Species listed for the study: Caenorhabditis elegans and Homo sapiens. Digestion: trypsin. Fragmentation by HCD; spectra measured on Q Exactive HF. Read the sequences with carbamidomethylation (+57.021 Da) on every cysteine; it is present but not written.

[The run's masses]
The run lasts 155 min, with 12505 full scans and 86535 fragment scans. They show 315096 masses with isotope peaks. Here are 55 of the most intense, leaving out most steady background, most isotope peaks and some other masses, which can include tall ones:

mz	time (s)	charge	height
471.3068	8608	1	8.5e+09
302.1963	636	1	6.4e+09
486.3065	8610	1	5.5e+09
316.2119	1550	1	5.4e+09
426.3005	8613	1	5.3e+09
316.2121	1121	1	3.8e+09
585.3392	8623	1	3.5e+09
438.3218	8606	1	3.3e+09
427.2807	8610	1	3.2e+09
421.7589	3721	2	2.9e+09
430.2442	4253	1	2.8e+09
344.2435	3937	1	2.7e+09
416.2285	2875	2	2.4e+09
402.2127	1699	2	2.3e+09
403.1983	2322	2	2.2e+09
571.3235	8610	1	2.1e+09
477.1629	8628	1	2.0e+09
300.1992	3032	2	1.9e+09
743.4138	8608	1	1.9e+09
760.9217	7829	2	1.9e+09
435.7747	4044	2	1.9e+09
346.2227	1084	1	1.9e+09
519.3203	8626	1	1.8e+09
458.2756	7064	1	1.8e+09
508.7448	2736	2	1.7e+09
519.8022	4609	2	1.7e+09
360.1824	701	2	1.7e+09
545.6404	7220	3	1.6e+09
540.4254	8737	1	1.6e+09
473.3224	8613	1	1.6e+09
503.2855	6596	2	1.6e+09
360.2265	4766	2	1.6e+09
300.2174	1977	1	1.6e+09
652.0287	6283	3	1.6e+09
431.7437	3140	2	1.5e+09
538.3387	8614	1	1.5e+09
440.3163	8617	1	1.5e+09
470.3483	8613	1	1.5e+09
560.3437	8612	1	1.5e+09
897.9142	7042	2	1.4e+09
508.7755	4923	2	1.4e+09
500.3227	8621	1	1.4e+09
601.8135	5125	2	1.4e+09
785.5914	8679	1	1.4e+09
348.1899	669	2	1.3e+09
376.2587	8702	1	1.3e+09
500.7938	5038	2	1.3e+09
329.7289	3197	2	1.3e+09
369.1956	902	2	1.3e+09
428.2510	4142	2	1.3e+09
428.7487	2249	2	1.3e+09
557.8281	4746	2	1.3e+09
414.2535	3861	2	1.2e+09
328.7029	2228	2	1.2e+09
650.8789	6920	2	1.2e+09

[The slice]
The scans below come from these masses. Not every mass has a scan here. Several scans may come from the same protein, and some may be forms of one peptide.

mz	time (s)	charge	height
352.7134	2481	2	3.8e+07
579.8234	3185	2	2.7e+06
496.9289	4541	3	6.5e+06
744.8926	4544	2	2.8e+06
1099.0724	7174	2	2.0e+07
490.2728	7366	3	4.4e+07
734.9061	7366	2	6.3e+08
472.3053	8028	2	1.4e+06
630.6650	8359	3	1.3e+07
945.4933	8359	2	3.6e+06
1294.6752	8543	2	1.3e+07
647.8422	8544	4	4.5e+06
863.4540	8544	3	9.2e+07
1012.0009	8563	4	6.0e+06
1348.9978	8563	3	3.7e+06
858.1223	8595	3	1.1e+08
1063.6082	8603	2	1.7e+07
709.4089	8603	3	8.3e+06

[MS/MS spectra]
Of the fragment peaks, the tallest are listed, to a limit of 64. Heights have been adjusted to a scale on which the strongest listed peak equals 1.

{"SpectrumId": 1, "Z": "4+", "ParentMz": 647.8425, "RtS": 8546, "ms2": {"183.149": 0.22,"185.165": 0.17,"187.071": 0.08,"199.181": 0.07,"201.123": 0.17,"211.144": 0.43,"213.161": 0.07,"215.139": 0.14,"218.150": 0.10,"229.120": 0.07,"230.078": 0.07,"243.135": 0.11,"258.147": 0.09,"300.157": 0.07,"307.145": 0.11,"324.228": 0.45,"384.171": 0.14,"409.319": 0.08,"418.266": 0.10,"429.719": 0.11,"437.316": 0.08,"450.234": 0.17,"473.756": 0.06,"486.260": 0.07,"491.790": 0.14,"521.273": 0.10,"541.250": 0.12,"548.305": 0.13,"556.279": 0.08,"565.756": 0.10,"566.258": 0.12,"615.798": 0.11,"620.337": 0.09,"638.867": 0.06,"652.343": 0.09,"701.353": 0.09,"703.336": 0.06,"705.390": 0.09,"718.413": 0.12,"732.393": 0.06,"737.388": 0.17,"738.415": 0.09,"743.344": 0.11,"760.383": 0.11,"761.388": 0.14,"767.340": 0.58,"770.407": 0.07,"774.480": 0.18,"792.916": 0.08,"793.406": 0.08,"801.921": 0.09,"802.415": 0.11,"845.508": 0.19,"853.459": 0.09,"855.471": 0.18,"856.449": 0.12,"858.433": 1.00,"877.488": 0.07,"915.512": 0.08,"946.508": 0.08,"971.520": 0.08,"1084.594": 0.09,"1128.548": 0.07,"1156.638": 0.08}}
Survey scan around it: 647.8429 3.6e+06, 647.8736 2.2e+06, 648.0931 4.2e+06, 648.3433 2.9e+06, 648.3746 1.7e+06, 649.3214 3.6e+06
Best match: VINDNFGIIEGLM[Oxidation]TTVHAVTATQK, probability 90%
Fragment ions: 185.165 a2, 213.161 b2, 258.147 y2-17, 548.305 y5, 556.279 b5, 620.337 y12-64^2, 652.343 y12^2, 703.336 b6, 705.390 y14-64^2, 718.413 y7, 737.388 y14^2, 743.344 b7-17, 792.916 y15-18^2, 793.406 y15-17^2, 801.921 y15^2, 855.471 y8, 1156.638 y11

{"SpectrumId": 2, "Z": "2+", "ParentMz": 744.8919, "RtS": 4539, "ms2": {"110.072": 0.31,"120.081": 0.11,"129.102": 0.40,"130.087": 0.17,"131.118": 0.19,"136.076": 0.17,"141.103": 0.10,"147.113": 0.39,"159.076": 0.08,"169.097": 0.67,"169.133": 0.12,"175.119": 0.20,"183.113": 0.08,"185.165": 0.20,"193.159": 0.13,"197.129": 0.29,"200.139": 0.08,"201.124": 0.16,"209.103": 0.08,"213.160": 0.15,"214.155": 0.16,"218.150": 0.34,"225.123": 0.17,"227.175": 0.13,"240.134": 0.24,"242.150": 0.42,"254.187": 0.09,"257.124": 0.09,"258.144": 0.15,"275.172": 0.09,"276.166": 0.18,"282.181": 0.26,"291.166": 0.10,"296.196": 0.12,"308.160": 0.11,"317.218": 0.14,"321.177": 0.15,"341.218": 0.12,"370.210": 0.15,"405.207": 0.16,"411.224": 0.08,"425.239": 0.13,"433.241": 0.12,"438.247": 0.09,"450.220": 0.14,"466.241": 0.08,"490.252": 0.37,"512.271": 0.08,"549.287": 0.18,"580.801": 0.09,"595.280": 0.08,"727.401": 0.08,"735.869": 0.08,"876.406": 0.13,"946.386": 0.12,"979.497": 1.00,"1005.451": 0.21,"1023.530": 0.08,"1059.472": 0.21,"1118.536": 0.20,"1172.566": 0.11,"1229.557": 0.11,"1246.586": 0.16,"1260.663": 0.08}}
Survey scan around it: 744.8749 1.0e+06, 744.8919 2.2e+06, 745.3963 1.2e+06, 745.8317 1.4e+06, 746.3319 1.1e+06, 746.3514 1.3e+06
Best match: no peptide assigned

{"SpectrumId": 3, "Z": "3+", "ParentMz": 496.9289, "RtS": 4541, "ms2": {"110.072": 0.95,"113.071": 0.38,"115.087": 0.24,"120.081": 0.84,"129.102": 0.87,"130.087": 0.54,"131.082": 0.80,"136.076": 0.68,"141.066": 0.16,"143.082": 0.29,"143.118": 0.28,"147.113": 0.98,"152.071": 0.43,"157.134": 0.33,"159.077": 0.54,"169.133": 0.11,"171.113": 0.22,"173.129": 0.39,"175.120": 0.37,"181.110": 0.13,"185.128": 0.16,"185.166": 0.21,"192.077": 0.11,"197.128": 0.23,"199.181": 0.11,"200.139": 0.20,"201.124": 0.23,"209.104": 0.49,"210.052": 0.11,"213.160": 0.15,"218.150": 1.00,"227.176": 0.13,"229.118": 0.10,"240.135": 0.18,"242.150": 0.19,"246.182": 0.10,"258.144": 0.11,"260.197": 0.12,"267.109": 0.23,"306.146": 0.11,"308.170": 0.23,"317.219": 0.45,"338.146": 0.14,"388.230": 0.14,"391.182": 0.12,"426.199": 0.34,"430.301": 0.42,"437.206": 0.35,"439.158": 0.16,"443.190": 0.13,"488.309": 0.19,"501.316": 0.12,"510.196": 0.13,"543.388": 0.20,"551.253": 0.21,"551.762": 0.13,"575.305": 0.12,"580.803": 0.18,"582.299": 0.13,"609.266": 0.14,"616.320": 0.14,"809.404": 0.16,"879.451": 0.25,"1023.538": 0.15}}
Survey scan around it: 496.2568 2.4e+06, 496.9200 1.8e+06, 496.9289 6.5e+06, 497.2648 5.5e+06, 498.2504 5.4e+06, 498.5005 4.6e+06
Best match: GTVAH[Oxidation]EGDYLLVAK, probability 40%
Fragment ions: 110.072 H immonium, 129.102 y1-18, 130.087 y1-17, 131.082 a2, 136.076 Y immonium, 141.066 b2-18, 143.118 int(VA-28), 147.113 y1, 159.077 b2, 171.113 int(VA), 185.166 int(LV-28), 199.181 int(LL-28), 200.139 y2-18, 201.124 y2-17, 213.160 int(LV), 218.150 y2, 227.176 int(LL), 240.135 b3-18, 258.144 b3, 306.146 b6^2, 317.219 y3, 430.301 y4, 543.388 y5, 580.803 y10^2, 616.320 y11^2

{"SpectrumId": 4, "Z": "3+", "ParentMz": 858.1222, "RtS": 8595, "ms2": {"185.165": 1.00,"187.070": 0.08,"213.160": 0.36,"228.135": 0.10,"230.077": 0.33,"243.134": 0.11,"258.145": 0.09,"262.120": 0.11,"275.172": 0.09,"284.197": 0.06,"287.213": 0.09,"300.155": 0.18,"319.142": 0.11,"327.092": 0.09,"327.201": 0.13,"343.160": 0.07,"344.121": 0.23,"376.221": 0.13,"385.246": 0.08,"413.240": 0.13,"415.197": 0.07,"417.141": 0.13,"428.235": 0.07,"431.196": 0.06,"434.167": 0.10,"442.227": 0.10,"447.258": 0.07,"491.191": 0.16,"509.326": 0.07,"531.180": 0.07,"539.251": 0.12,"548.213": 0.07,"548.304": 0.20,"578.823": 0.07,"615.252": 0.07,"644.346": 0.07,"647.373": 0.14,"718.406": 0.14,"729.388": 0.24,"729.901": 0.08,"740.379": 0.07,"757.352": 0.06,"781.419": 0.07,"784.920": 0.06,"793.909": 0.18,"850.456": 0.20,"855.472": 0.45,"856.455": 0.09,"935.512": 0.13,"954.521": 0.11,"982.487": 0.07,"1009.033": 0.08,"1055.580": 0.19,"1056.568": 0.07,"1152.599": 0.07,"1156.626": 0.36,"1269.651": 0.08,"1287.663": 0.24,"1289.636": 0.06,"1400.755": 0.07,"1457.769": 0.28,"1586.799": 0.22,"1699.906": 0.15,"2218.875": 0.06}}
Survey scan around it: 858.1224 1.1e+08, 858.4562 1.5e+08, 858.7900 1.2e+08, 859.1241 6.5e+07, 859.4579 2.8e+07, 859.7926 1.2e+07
Against scan 1, the neutral mass is about 16.00 Da lighter. The peaks in common include that scan's b2, y5, y7, y8 and y11. Moved by the same mass, divided by the ion's charge: that scan's y12^2 to 644.346, y14^2 to 729.388, y15^2 to 793.909.
Best match: VINDNFGIIEGLMTTVHAVTATQK, probability 99%
Fragment ions: 185.165 a2, 187.070 int(EG), 213.160 b2, 228.135 int(IN), 230.077 int(ND), 243.134 int(IE), 258.145 y2-17, 262.120 int(NF), 275.172 y2, 284.197 int(GII), 300.155 int(IEG), 327.201 b3, 343.160 int(IND), 344.121 int(NDN), 376.221 y3, 413.240 int(GIIE), 428.235 y8^2, 431.196 int(EGLM), 434.167 int(DNFG), 442.227 b4, 447.258 y4, 539.251 b5-17, 548.304 y5, 578.823 y11^2, 644.346 y12^2, 647.373 y6, 718.406 y7, 729.388 y14^2, 784.920 y15-18^2, 793.909 y15^2, 850.456 y16^2, 855.472 y8, 935.512 y18^2, 954.521 y9, 1009.033 y19^2, 1055.580 y10, 1156.626 y11, 1269.651 y12-18, 1287.663 y12, 1400.755 y13, 1457.769 y14, 1586.799 y15, 1699.906 y16

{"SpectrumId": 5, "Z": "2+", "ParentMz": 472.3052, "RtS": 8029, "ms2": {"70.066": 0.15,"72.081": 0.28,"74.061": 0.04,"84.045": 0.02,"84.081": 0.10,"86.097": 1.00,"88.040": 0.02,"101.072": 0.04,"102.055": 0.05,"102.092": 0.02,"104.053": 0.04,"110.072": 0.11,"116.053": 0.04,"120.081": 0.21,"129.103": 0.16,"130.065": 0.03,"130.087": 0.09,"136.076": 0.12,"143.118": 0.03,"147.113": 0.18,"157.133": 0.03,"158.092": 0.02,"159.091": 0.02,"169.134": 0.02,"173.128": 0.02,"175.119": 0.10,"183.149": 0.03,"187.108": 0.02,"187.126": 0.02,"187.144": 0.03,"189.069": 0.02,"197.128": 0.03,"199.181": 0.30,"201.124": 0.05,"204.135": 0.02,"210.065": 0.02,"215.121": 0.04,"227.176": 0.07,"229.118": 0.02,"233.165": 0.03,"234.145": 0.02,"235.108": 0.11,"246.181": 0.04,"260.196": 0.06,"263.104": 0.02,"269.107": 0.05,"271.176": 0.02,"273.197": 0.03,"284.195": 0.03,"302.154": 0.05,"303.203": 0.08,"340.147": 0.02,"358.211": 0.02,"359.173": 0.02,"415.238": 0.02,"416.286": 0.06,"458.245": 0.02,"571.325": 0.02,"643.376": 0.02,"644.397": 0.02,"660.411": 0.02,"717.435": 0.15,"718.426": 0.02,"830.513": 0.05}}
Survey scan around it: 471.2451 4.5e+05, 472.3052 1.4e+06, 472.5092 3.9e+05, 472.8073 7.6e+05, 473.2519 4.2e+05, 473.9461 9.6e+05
Best match: LLGMILGVK, probability 99%
Fragment ions: 72.081 V immonium, 84.081 K-17 immonium, 86.097 L/I immonium, 104.053 M immonium, 129.103 y1-18, 130.087 y1-17, 147.113 y1, 189.069 int(GM), 199.181 a2, 227.176 b2, 246.181 y2, 284.195 b3, 302.154 int(LGM), 303.203 y3, 415.238 b4, 416.286 y4, 643.376 y6-17, 660.411 y6, 717.435 y7, 830.513 y8

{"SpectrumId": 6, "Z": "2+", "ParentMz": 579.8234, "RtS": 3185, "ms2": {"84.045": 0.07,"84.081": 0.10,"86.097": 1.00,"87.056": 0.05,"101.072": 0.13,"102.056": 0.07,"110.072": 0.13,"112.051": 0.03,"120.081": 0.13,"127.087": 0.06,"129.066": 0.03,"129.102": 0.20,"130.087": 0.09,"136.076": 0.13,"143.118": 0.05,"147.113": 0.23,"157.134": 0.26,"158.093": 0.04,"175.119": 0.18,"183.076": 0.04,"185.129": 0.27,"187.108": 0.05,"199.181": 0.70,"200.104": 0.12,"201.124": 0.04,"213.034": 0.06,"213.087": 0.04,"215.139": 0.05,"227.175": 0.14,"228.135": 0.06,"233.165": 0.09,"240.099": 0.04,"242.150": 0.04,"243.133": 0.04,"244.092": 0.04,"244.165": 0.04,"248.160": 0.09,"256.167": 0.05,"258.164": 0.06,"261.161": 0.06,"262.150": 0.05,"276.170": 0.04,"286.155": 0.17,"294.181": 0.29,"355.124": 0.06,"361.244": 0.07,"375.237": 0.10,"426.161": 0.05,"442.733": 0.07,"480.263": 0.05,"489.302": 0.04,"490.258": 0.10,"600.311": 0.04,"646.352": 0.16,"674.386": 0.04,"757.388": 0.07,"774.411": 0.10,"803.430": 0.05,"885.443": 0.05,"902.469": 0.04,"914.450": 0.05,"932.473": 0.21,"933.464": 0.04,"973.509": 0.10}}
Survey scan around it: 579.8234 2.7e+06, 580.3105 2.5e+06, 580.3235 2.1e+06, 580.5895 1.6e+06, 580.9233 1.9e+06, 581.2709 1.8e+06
Best match: LIEENAQLTK, probability 99%
Fragment ions: 84.045 E-18 immonium, 84.081 K-17 immonium, 86.097 L/I immonium, 87.056 N immonium, 101.072 Q immonium, 102.056 E immonium, 129.102 y1-18, 130.087 y1-17, 147.113 y1, 199.181 a2, 227.175 b2, 248.160 y2, 361.244 y3, 489.302 y4, 674.386 y6, 803.430 y7, 914.450 y8-18, 932.473 y8

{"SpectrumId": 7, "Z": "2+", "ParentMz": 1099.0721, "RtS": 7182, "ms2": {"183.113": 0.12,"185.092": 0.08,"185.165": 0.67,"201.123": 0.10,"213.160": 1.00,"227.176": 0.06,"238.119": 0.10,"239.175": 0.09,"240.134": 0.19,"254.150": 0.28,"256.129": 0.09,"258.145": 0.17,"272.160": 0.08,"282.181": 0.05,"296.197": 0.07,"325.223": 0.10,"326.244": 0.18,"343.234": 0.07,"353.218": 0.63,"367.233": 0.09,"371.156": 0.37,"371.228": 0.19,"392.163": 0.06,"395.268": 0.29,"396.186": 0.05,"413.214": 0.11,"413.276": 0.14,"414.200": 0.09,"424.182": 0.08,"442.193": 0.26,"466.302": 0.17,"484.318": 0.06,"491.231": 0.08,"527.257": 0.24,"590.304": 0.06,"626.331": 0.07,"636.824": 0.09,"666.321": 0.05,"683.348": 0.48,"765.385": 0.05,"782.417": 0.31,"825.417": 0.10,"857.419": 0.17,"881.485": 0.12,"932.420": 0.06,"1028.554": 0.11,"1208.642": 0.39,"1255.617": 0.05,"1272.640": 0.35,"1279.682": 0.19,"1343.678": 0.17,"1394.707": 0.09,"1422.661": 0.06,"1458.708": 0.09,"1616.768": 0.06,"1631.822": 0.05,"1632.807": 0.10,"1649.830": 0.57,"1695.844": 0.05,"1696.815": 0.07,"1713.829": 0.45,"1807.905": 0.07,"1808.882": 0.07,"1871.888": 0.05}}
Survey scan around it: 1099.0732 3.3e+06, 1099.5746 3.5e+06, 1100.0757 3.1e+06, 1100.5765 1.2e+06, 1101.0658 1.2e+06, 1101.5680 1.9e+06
Best match: VIISAPSADAPM[Oxidation]FVVGVNHEK, probability 50%; or VIISAPSADAPMYVVGVNHEK, probability 15%; or VIISAPSADAP[Oxidation]MFVVGVNHEK, probability 10%
Fragment ions under the best match: 183.113 int(IS-18), 185.092 int(PS), 185.165 a2, 201.123 int(IS), 213.160 b2, 227.176 int(II), 238.119 int(SAP-18), 254.150 int(ISA-18), 256.129 int(SAP), 258.145 y2-18, 272.160 int(ISA), 326.244 b3, 371.156 int(PSAD), 392.163 int(PM[Oxidation]F), 395.268 b4-18, 396.186 y3-17, 413.214 y3, 413.276 b4, 442.193 int(PSADA), 466.302 b5-18, 484.318 b5, 491.231 int(PM[Oxidation]FV), 527.257 y4, 590.304 int(PM[Oxidation]FVV), 626.331 y5, 636.824 y11^2, 666.321 y6-17, 683.348 y6, 782.417 y7, 825.417 y16-64^2, 857.419 y16^2, 881.485 y8, 1028.554 y9, 1208.642 y11-64, 1255.617 y11-17, 1272.640 y11, 1279.682 y12-64, 1343.678 y12, 1394.707 y13-64, 1458.708 y13, 1616.768 y15, 1649.830 y16-64, 1696.815 y16-17, 1713.829 y16, 1807.905 y18-64, 1871.888 y18

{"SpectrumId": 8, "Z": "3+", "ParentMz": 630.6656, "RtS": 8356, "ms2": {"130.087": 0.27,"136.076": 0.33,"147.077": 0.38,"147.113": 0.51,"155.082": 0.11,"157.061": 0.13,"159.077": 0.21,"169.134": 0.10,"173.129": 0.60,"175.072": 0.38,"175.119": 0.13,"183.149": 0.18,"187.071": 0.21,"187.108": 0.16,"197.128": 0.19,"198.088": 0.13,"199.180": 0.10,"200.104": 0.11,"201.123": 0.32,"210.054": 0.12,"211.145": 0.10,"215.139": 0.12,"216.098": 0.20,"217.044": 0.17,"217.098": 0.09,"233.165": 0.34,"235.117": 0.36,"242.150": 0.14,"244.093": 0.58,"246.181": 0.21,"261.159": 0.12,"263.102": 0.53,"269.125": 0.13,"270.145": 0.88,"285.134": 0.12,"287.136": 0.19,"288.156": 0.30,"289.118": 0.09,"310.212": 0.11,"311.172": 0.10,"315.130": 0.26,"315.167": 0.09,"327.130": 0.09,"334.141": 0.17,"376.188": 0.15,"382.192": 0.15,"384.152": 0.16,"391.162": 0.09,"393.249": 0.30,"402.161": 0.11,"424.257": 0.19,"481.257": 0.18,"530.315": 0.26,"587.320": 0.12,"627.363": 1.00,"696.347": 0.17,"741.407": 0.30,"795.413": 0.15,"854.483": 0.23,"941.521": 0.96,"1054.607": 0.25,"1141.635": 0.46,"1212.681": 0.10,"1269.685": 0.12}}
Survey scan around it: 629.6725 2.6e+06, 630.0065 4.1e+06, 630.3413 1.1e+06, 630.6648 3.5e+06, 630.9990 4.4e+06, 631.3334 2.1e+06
Best match: SSIFDAGASISLNPHFVK, probability 99%
Fragment ions: 130.087 y1-17, 147.077 a2, 147.113 y1, 157.061 b2-18, 159.077 int(AS), 173.129 int(SI-28), 175.072 b2, 187.071 int(DA), 197.128 y3^2, 198.088 int(GAS-18), 200.104 int(AGA), 201.123 int(SI), 216.098 int(GAS), 233.165 int(IF-28), 235.117 int(PH), 244.093 int(DAG), 246.181 y2, 261.159 int(IF), 263.102 int(FD), 270.145 b3-18, 285.134 int(HF), 287.136 int(AGAS), 288.156 b3, 315.130 int(DAGA), 315.167 int(SLN), 334.141 int(FDA), 376.188 int(IFD), 391.162 int(FDAG), 393.249 y3, 481.257 int(PHFV), 530.315 y4, 627.363 y5, 741.407 y6, 854.483 y7, 941.521 y8, 1054.607 y9, 1141.635 y10, 1212.681 y11, 1269.685 y12

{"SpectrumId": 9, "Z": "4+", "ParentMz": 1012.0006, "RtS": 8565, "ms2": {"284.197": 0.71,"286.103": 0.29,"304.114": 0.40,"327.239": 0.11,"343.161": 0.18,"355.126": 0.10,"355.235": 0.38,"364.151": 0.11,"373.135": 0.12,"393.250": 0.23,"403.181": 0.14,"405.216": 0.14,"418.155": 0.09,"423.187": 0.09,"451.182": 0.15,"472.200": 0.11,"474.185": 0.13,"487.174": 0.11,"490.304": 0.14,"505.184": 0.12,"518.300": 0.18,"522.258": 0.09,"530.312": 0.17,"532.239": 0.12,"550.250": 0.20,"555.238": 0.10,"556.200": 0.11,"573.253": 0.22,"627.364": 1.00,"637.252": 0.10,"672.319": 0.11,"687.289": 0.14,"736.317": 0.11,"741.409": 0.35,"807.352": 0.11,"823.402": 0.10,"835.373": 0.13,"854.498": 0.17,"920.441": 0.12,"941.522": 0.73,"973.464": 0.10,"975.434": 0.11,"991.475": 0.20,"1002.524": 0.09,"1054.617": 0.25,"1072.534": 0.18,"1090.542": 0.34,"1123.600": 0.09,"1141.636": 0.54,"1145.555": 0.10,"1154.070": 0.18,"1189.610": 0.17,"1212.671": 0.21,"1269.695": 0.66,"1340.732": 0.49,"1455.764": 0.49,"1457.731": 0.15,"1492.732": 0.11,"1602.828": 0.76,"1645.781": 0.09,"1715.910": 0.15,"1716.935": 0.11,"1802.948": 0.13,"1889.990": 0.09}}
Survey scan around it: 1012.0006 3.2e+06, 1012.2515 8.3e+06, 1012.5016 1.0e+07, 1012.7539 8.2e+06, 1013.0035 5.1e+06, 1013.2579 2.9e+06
Against scan 8, the neutral mass is about 2155.00 Da heavier. Shared peaks include that scan's y5, y6, y7, y8, y9, y10, y11 and y12.
Best match: GILAYTEDQVVSTDFVSDTNSSIFDAGASISLNPHFVK, probability 99%
Fragment ions: 284.197 b3, 286.103 int(STD-18), 304.114 int(STD), 327.239 a4, 343.161 int(DQV), 355.126 int(EDQ-18), 355.235 b4, 364.151 int(TDF), 373.135 int(EDQ), 393.250 y3, 403.181 int(VSTD), 418.155 int(SDTN), 451.182 int(STDF), 474.185 int(TEDQ), 490.304 a5, 518.300 b5, 530.312 y4, 627.364 y5, 741.409 y6, 854.498 y7, 941.522 y8, 973.464 b9-18, 991.475 b9, 1002.524 y19^2, 1054.617 y9, 1072.534 b10-18, 1090.542 b10, 1141.636 y10, 1145.555 y22-17^2, 1154.070 y22^2, 1189.610 b11, 1212.671 y11, 1269.695 y12, 1340.732 y13, 1455.764 y14, 1492.732 b14, 1602.828 y15, 1715.910 y16, 1802.948 y17, 1889.990 y18

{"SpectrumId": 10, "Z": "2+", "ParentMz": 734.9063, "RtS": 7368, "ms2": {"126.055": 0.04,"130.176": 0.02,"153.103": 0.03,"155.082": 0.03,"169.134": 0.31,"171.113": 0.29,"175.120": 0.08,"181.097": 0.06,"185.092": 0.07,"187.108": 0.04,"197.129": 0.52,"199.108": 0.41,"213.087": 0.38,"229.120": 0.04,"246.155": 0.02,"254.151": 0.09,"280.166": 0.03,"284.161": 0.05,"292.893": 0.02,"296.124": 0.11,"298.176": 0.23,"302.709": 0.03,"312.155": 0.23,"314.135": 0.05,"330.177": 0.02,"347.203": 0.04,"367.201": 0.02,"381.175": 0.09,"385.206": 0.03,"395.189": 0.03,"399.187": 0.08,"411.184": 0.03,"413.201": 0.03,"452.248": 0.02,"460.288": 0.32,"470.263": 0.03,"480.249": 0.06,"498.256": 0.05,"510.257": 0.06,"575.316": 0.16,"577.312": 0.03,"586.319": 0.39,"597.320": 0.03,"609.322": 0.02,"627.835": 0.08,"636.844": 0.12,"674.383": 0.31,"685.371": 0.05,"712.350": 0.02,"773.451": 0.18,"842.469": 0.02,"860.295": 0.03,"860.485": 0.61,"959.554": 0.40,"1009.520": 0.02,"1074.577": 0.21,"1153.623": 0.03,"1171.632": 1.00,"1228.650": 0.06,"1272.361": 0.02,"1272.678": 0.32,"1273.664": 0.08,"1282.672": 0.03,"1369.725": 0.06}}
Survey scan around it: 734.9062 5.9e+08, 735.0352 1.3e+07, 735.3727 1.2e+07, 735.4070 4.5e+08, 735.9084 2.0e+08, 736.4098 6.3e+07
Best match: VPTPDVSVVDLTAR, probability 99%
Fragment ions: 169.134 a2, 171.113 int(PT-28), 175.120 y1, 181.097 int(PT-18), 185.092 int(PD-28), 187.108 int(VS), 197.129 b2, 199.108 int(PT), 213.087 int(PD), 229.120 int(DL), 246.155 y2, 280.166 b3-18, 296.124 int(TPD-18), 298.176 b3, 312.155 int(PDV), 314.135 int(TPD), 330.177 y3-17, 347.203 y3, 399.187 int(PDVS), 411.184 int(PTPD), 413.201 int(TPDV), 460.288 y4, 498.256 int(PDVSV), 510.257 b5, 575.316 y5, 577.312 y11-18^2, 586.319 y11^2, 597.320 int(PDVSVV), 609.322 b6, 627.835 y12-18^2, 636.844 y12^2, 674.383 y6, 685.371 y13^2, 773.451 y7, 842.469 y8-18, 860.485 y8, 959.554 y9, 1009.520 b10, 1074.577 y10, 1153.623 y11-18, 1171.632 y11, 1272.678 y12, 1369.725 y13

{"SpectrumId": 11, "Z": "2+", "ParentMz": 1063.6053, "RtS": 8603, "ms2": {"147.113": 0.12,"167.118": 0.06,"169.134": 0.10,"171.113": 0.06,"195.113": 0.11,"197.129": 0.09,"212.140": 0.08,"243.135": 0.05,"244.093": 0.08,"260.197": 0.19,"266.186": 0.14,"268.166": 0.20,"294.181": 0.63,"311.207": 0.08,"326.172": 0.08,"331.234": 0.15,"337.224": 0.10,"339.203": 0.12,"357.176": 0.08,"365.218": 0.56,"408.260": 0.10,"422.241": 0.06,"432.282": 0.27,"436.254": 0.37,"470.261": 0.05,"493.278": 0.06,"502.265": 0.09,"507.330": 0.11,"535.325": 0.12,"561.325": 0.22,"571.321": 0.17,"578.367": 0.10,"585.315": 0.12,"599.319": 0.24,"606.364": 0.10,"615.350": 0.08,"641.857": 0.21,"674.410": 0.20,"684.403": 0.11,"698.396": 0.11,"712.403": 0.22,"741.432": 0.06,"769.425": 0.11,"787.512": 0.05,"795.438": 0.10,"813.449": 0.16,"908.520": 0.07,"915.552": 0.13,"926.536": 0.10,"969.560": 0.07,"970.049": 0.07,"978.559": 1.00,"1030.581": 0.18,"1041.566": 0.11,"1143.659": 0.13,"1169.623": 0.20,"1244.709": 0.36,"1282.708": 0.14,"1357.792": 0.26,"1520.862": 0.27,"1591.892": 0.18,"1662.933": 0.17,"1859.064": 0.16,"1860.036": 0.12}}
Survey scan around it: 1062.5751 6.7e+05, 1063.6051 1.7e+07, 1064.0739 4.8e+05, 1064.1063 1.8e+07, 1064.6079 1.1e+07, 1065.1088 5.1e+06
Best match: GLPPVAAYLTIDQIIETALK, probability 90%
Fragment ions: 147.113 y1, 167.118 int(PP-28), 169.134 int(PV-28), 171.113 b2, 195.113 int(PP), 197.129 int(PV), 243.135 int(IE), 244.093 int(DQ), 260.197 y2, 268.166 b3, 294.181 int(PPV), 331.234 y3, 337.224 a4, 339.203 int(PVAA), 357.176 int(IDQ), 365.218 b4, 432.282 y4, 436.254 int(PPVAA), 470.261 int(IDQI), 502.265 int(PVAAY), 507.330 a6, 535.325 b6, 561.325 y5, 578.367 a7, 599.319 int(PPVAAY), 606.364 b7, 615.350 int(PVAAYL), 674.410 y6, 741.432 a8, 769.425 b8, 915.552 y8, 969.560 y18-18^2, 970.049 y18-17^2, 978.559 y18^2, 1030.581 y9, 1143.659 y10, 1244.709 y11, 1357.792 y12, 1520.862 y13, 1591.892 y14, 1662.933 y15, 1859.064 y17

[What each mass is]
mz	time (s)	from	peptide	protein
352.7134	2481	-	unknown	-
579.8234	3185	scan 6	LIEENAQLTK	eif-2bdelta
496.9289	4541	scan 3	GTVAH[Oxidation]EGDYLLVAK (only a guess)	gpd-2 (or a close relative), if the peptide is right
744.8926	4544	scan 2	unknown	-
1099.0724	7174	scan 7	VIISAPSADAPM[Oxidation]FVVGVNHEK (uncertain)	gpd-2 (or a close relative), if the peptide is right
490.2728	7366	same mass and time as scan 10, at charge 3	VPTPDVSVVDLTAR	gpd-2 (or a close relative)
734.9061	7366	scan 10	VPTPDVSVVDLTAR	gpd-2 (or a close relative)
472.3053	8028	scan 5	LLGMILGVK	eif-2bdelta
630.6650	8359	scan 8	SSIFDAGASISLNPHFVK	gpd-2 (or a close relative)
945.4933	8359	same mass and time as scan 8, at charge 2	SSIFDAGASISLNPHFVK	gpd-2 (or a close relative)
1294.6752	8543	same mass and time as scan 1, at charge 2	VINDNFGIIEGLM[Oxidation]TTVHAVTATQK	gpd-2 (or a close relative)
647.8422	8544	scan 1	VINDNFGIIEGLM[Oxidation]TTVHAVTATQK	gpd-2 (or a close relative)
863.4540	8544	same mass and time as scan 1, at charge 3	VINDNFGIIEGLM[Oxidation]TTVHAVTATQK	gpd-2 (or a close relative)
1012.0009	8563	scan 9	GILAYTEDQVVSTDFVSDTNSSIFDAGASISLNPHFVK	gpd-2 (or a close relative)
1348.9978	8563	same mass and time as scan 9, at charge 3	GILAYTEDQVVSTDFVSDTNSSIFDAGASISLNPHFVK	gpd-2 (or a close relative)
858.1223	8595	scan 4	VINDNFGIIEGLMTTVHAVTATQK	gpd-2 (or a close relative)
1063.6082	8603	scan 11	GLPPVAAYLTIDQIIETALK	pyc-1
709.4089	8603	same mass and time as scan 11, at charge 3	GLPPVAAYLTIDQIIETALK	pyc-1

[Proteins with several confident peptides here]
- Scans 1, 4, 8, 9 and 10: 4 peptides of Glyceraldehyde-3-phosphate dehydrogenase 2 (gpd-2, P17329). These scans cover residues 169-192, 241-254 and 278-315 of its 341 residues. Each could also come from a close relative. Scans 3 and 7 may belong here too.
- Scans 5 and 6: 2 peptides of Translation initiation factor eIF2B subunit delta (eif-2bdelta, G5EFF9). These scans cover residues 30-38 and 127-136 of its 529 residues.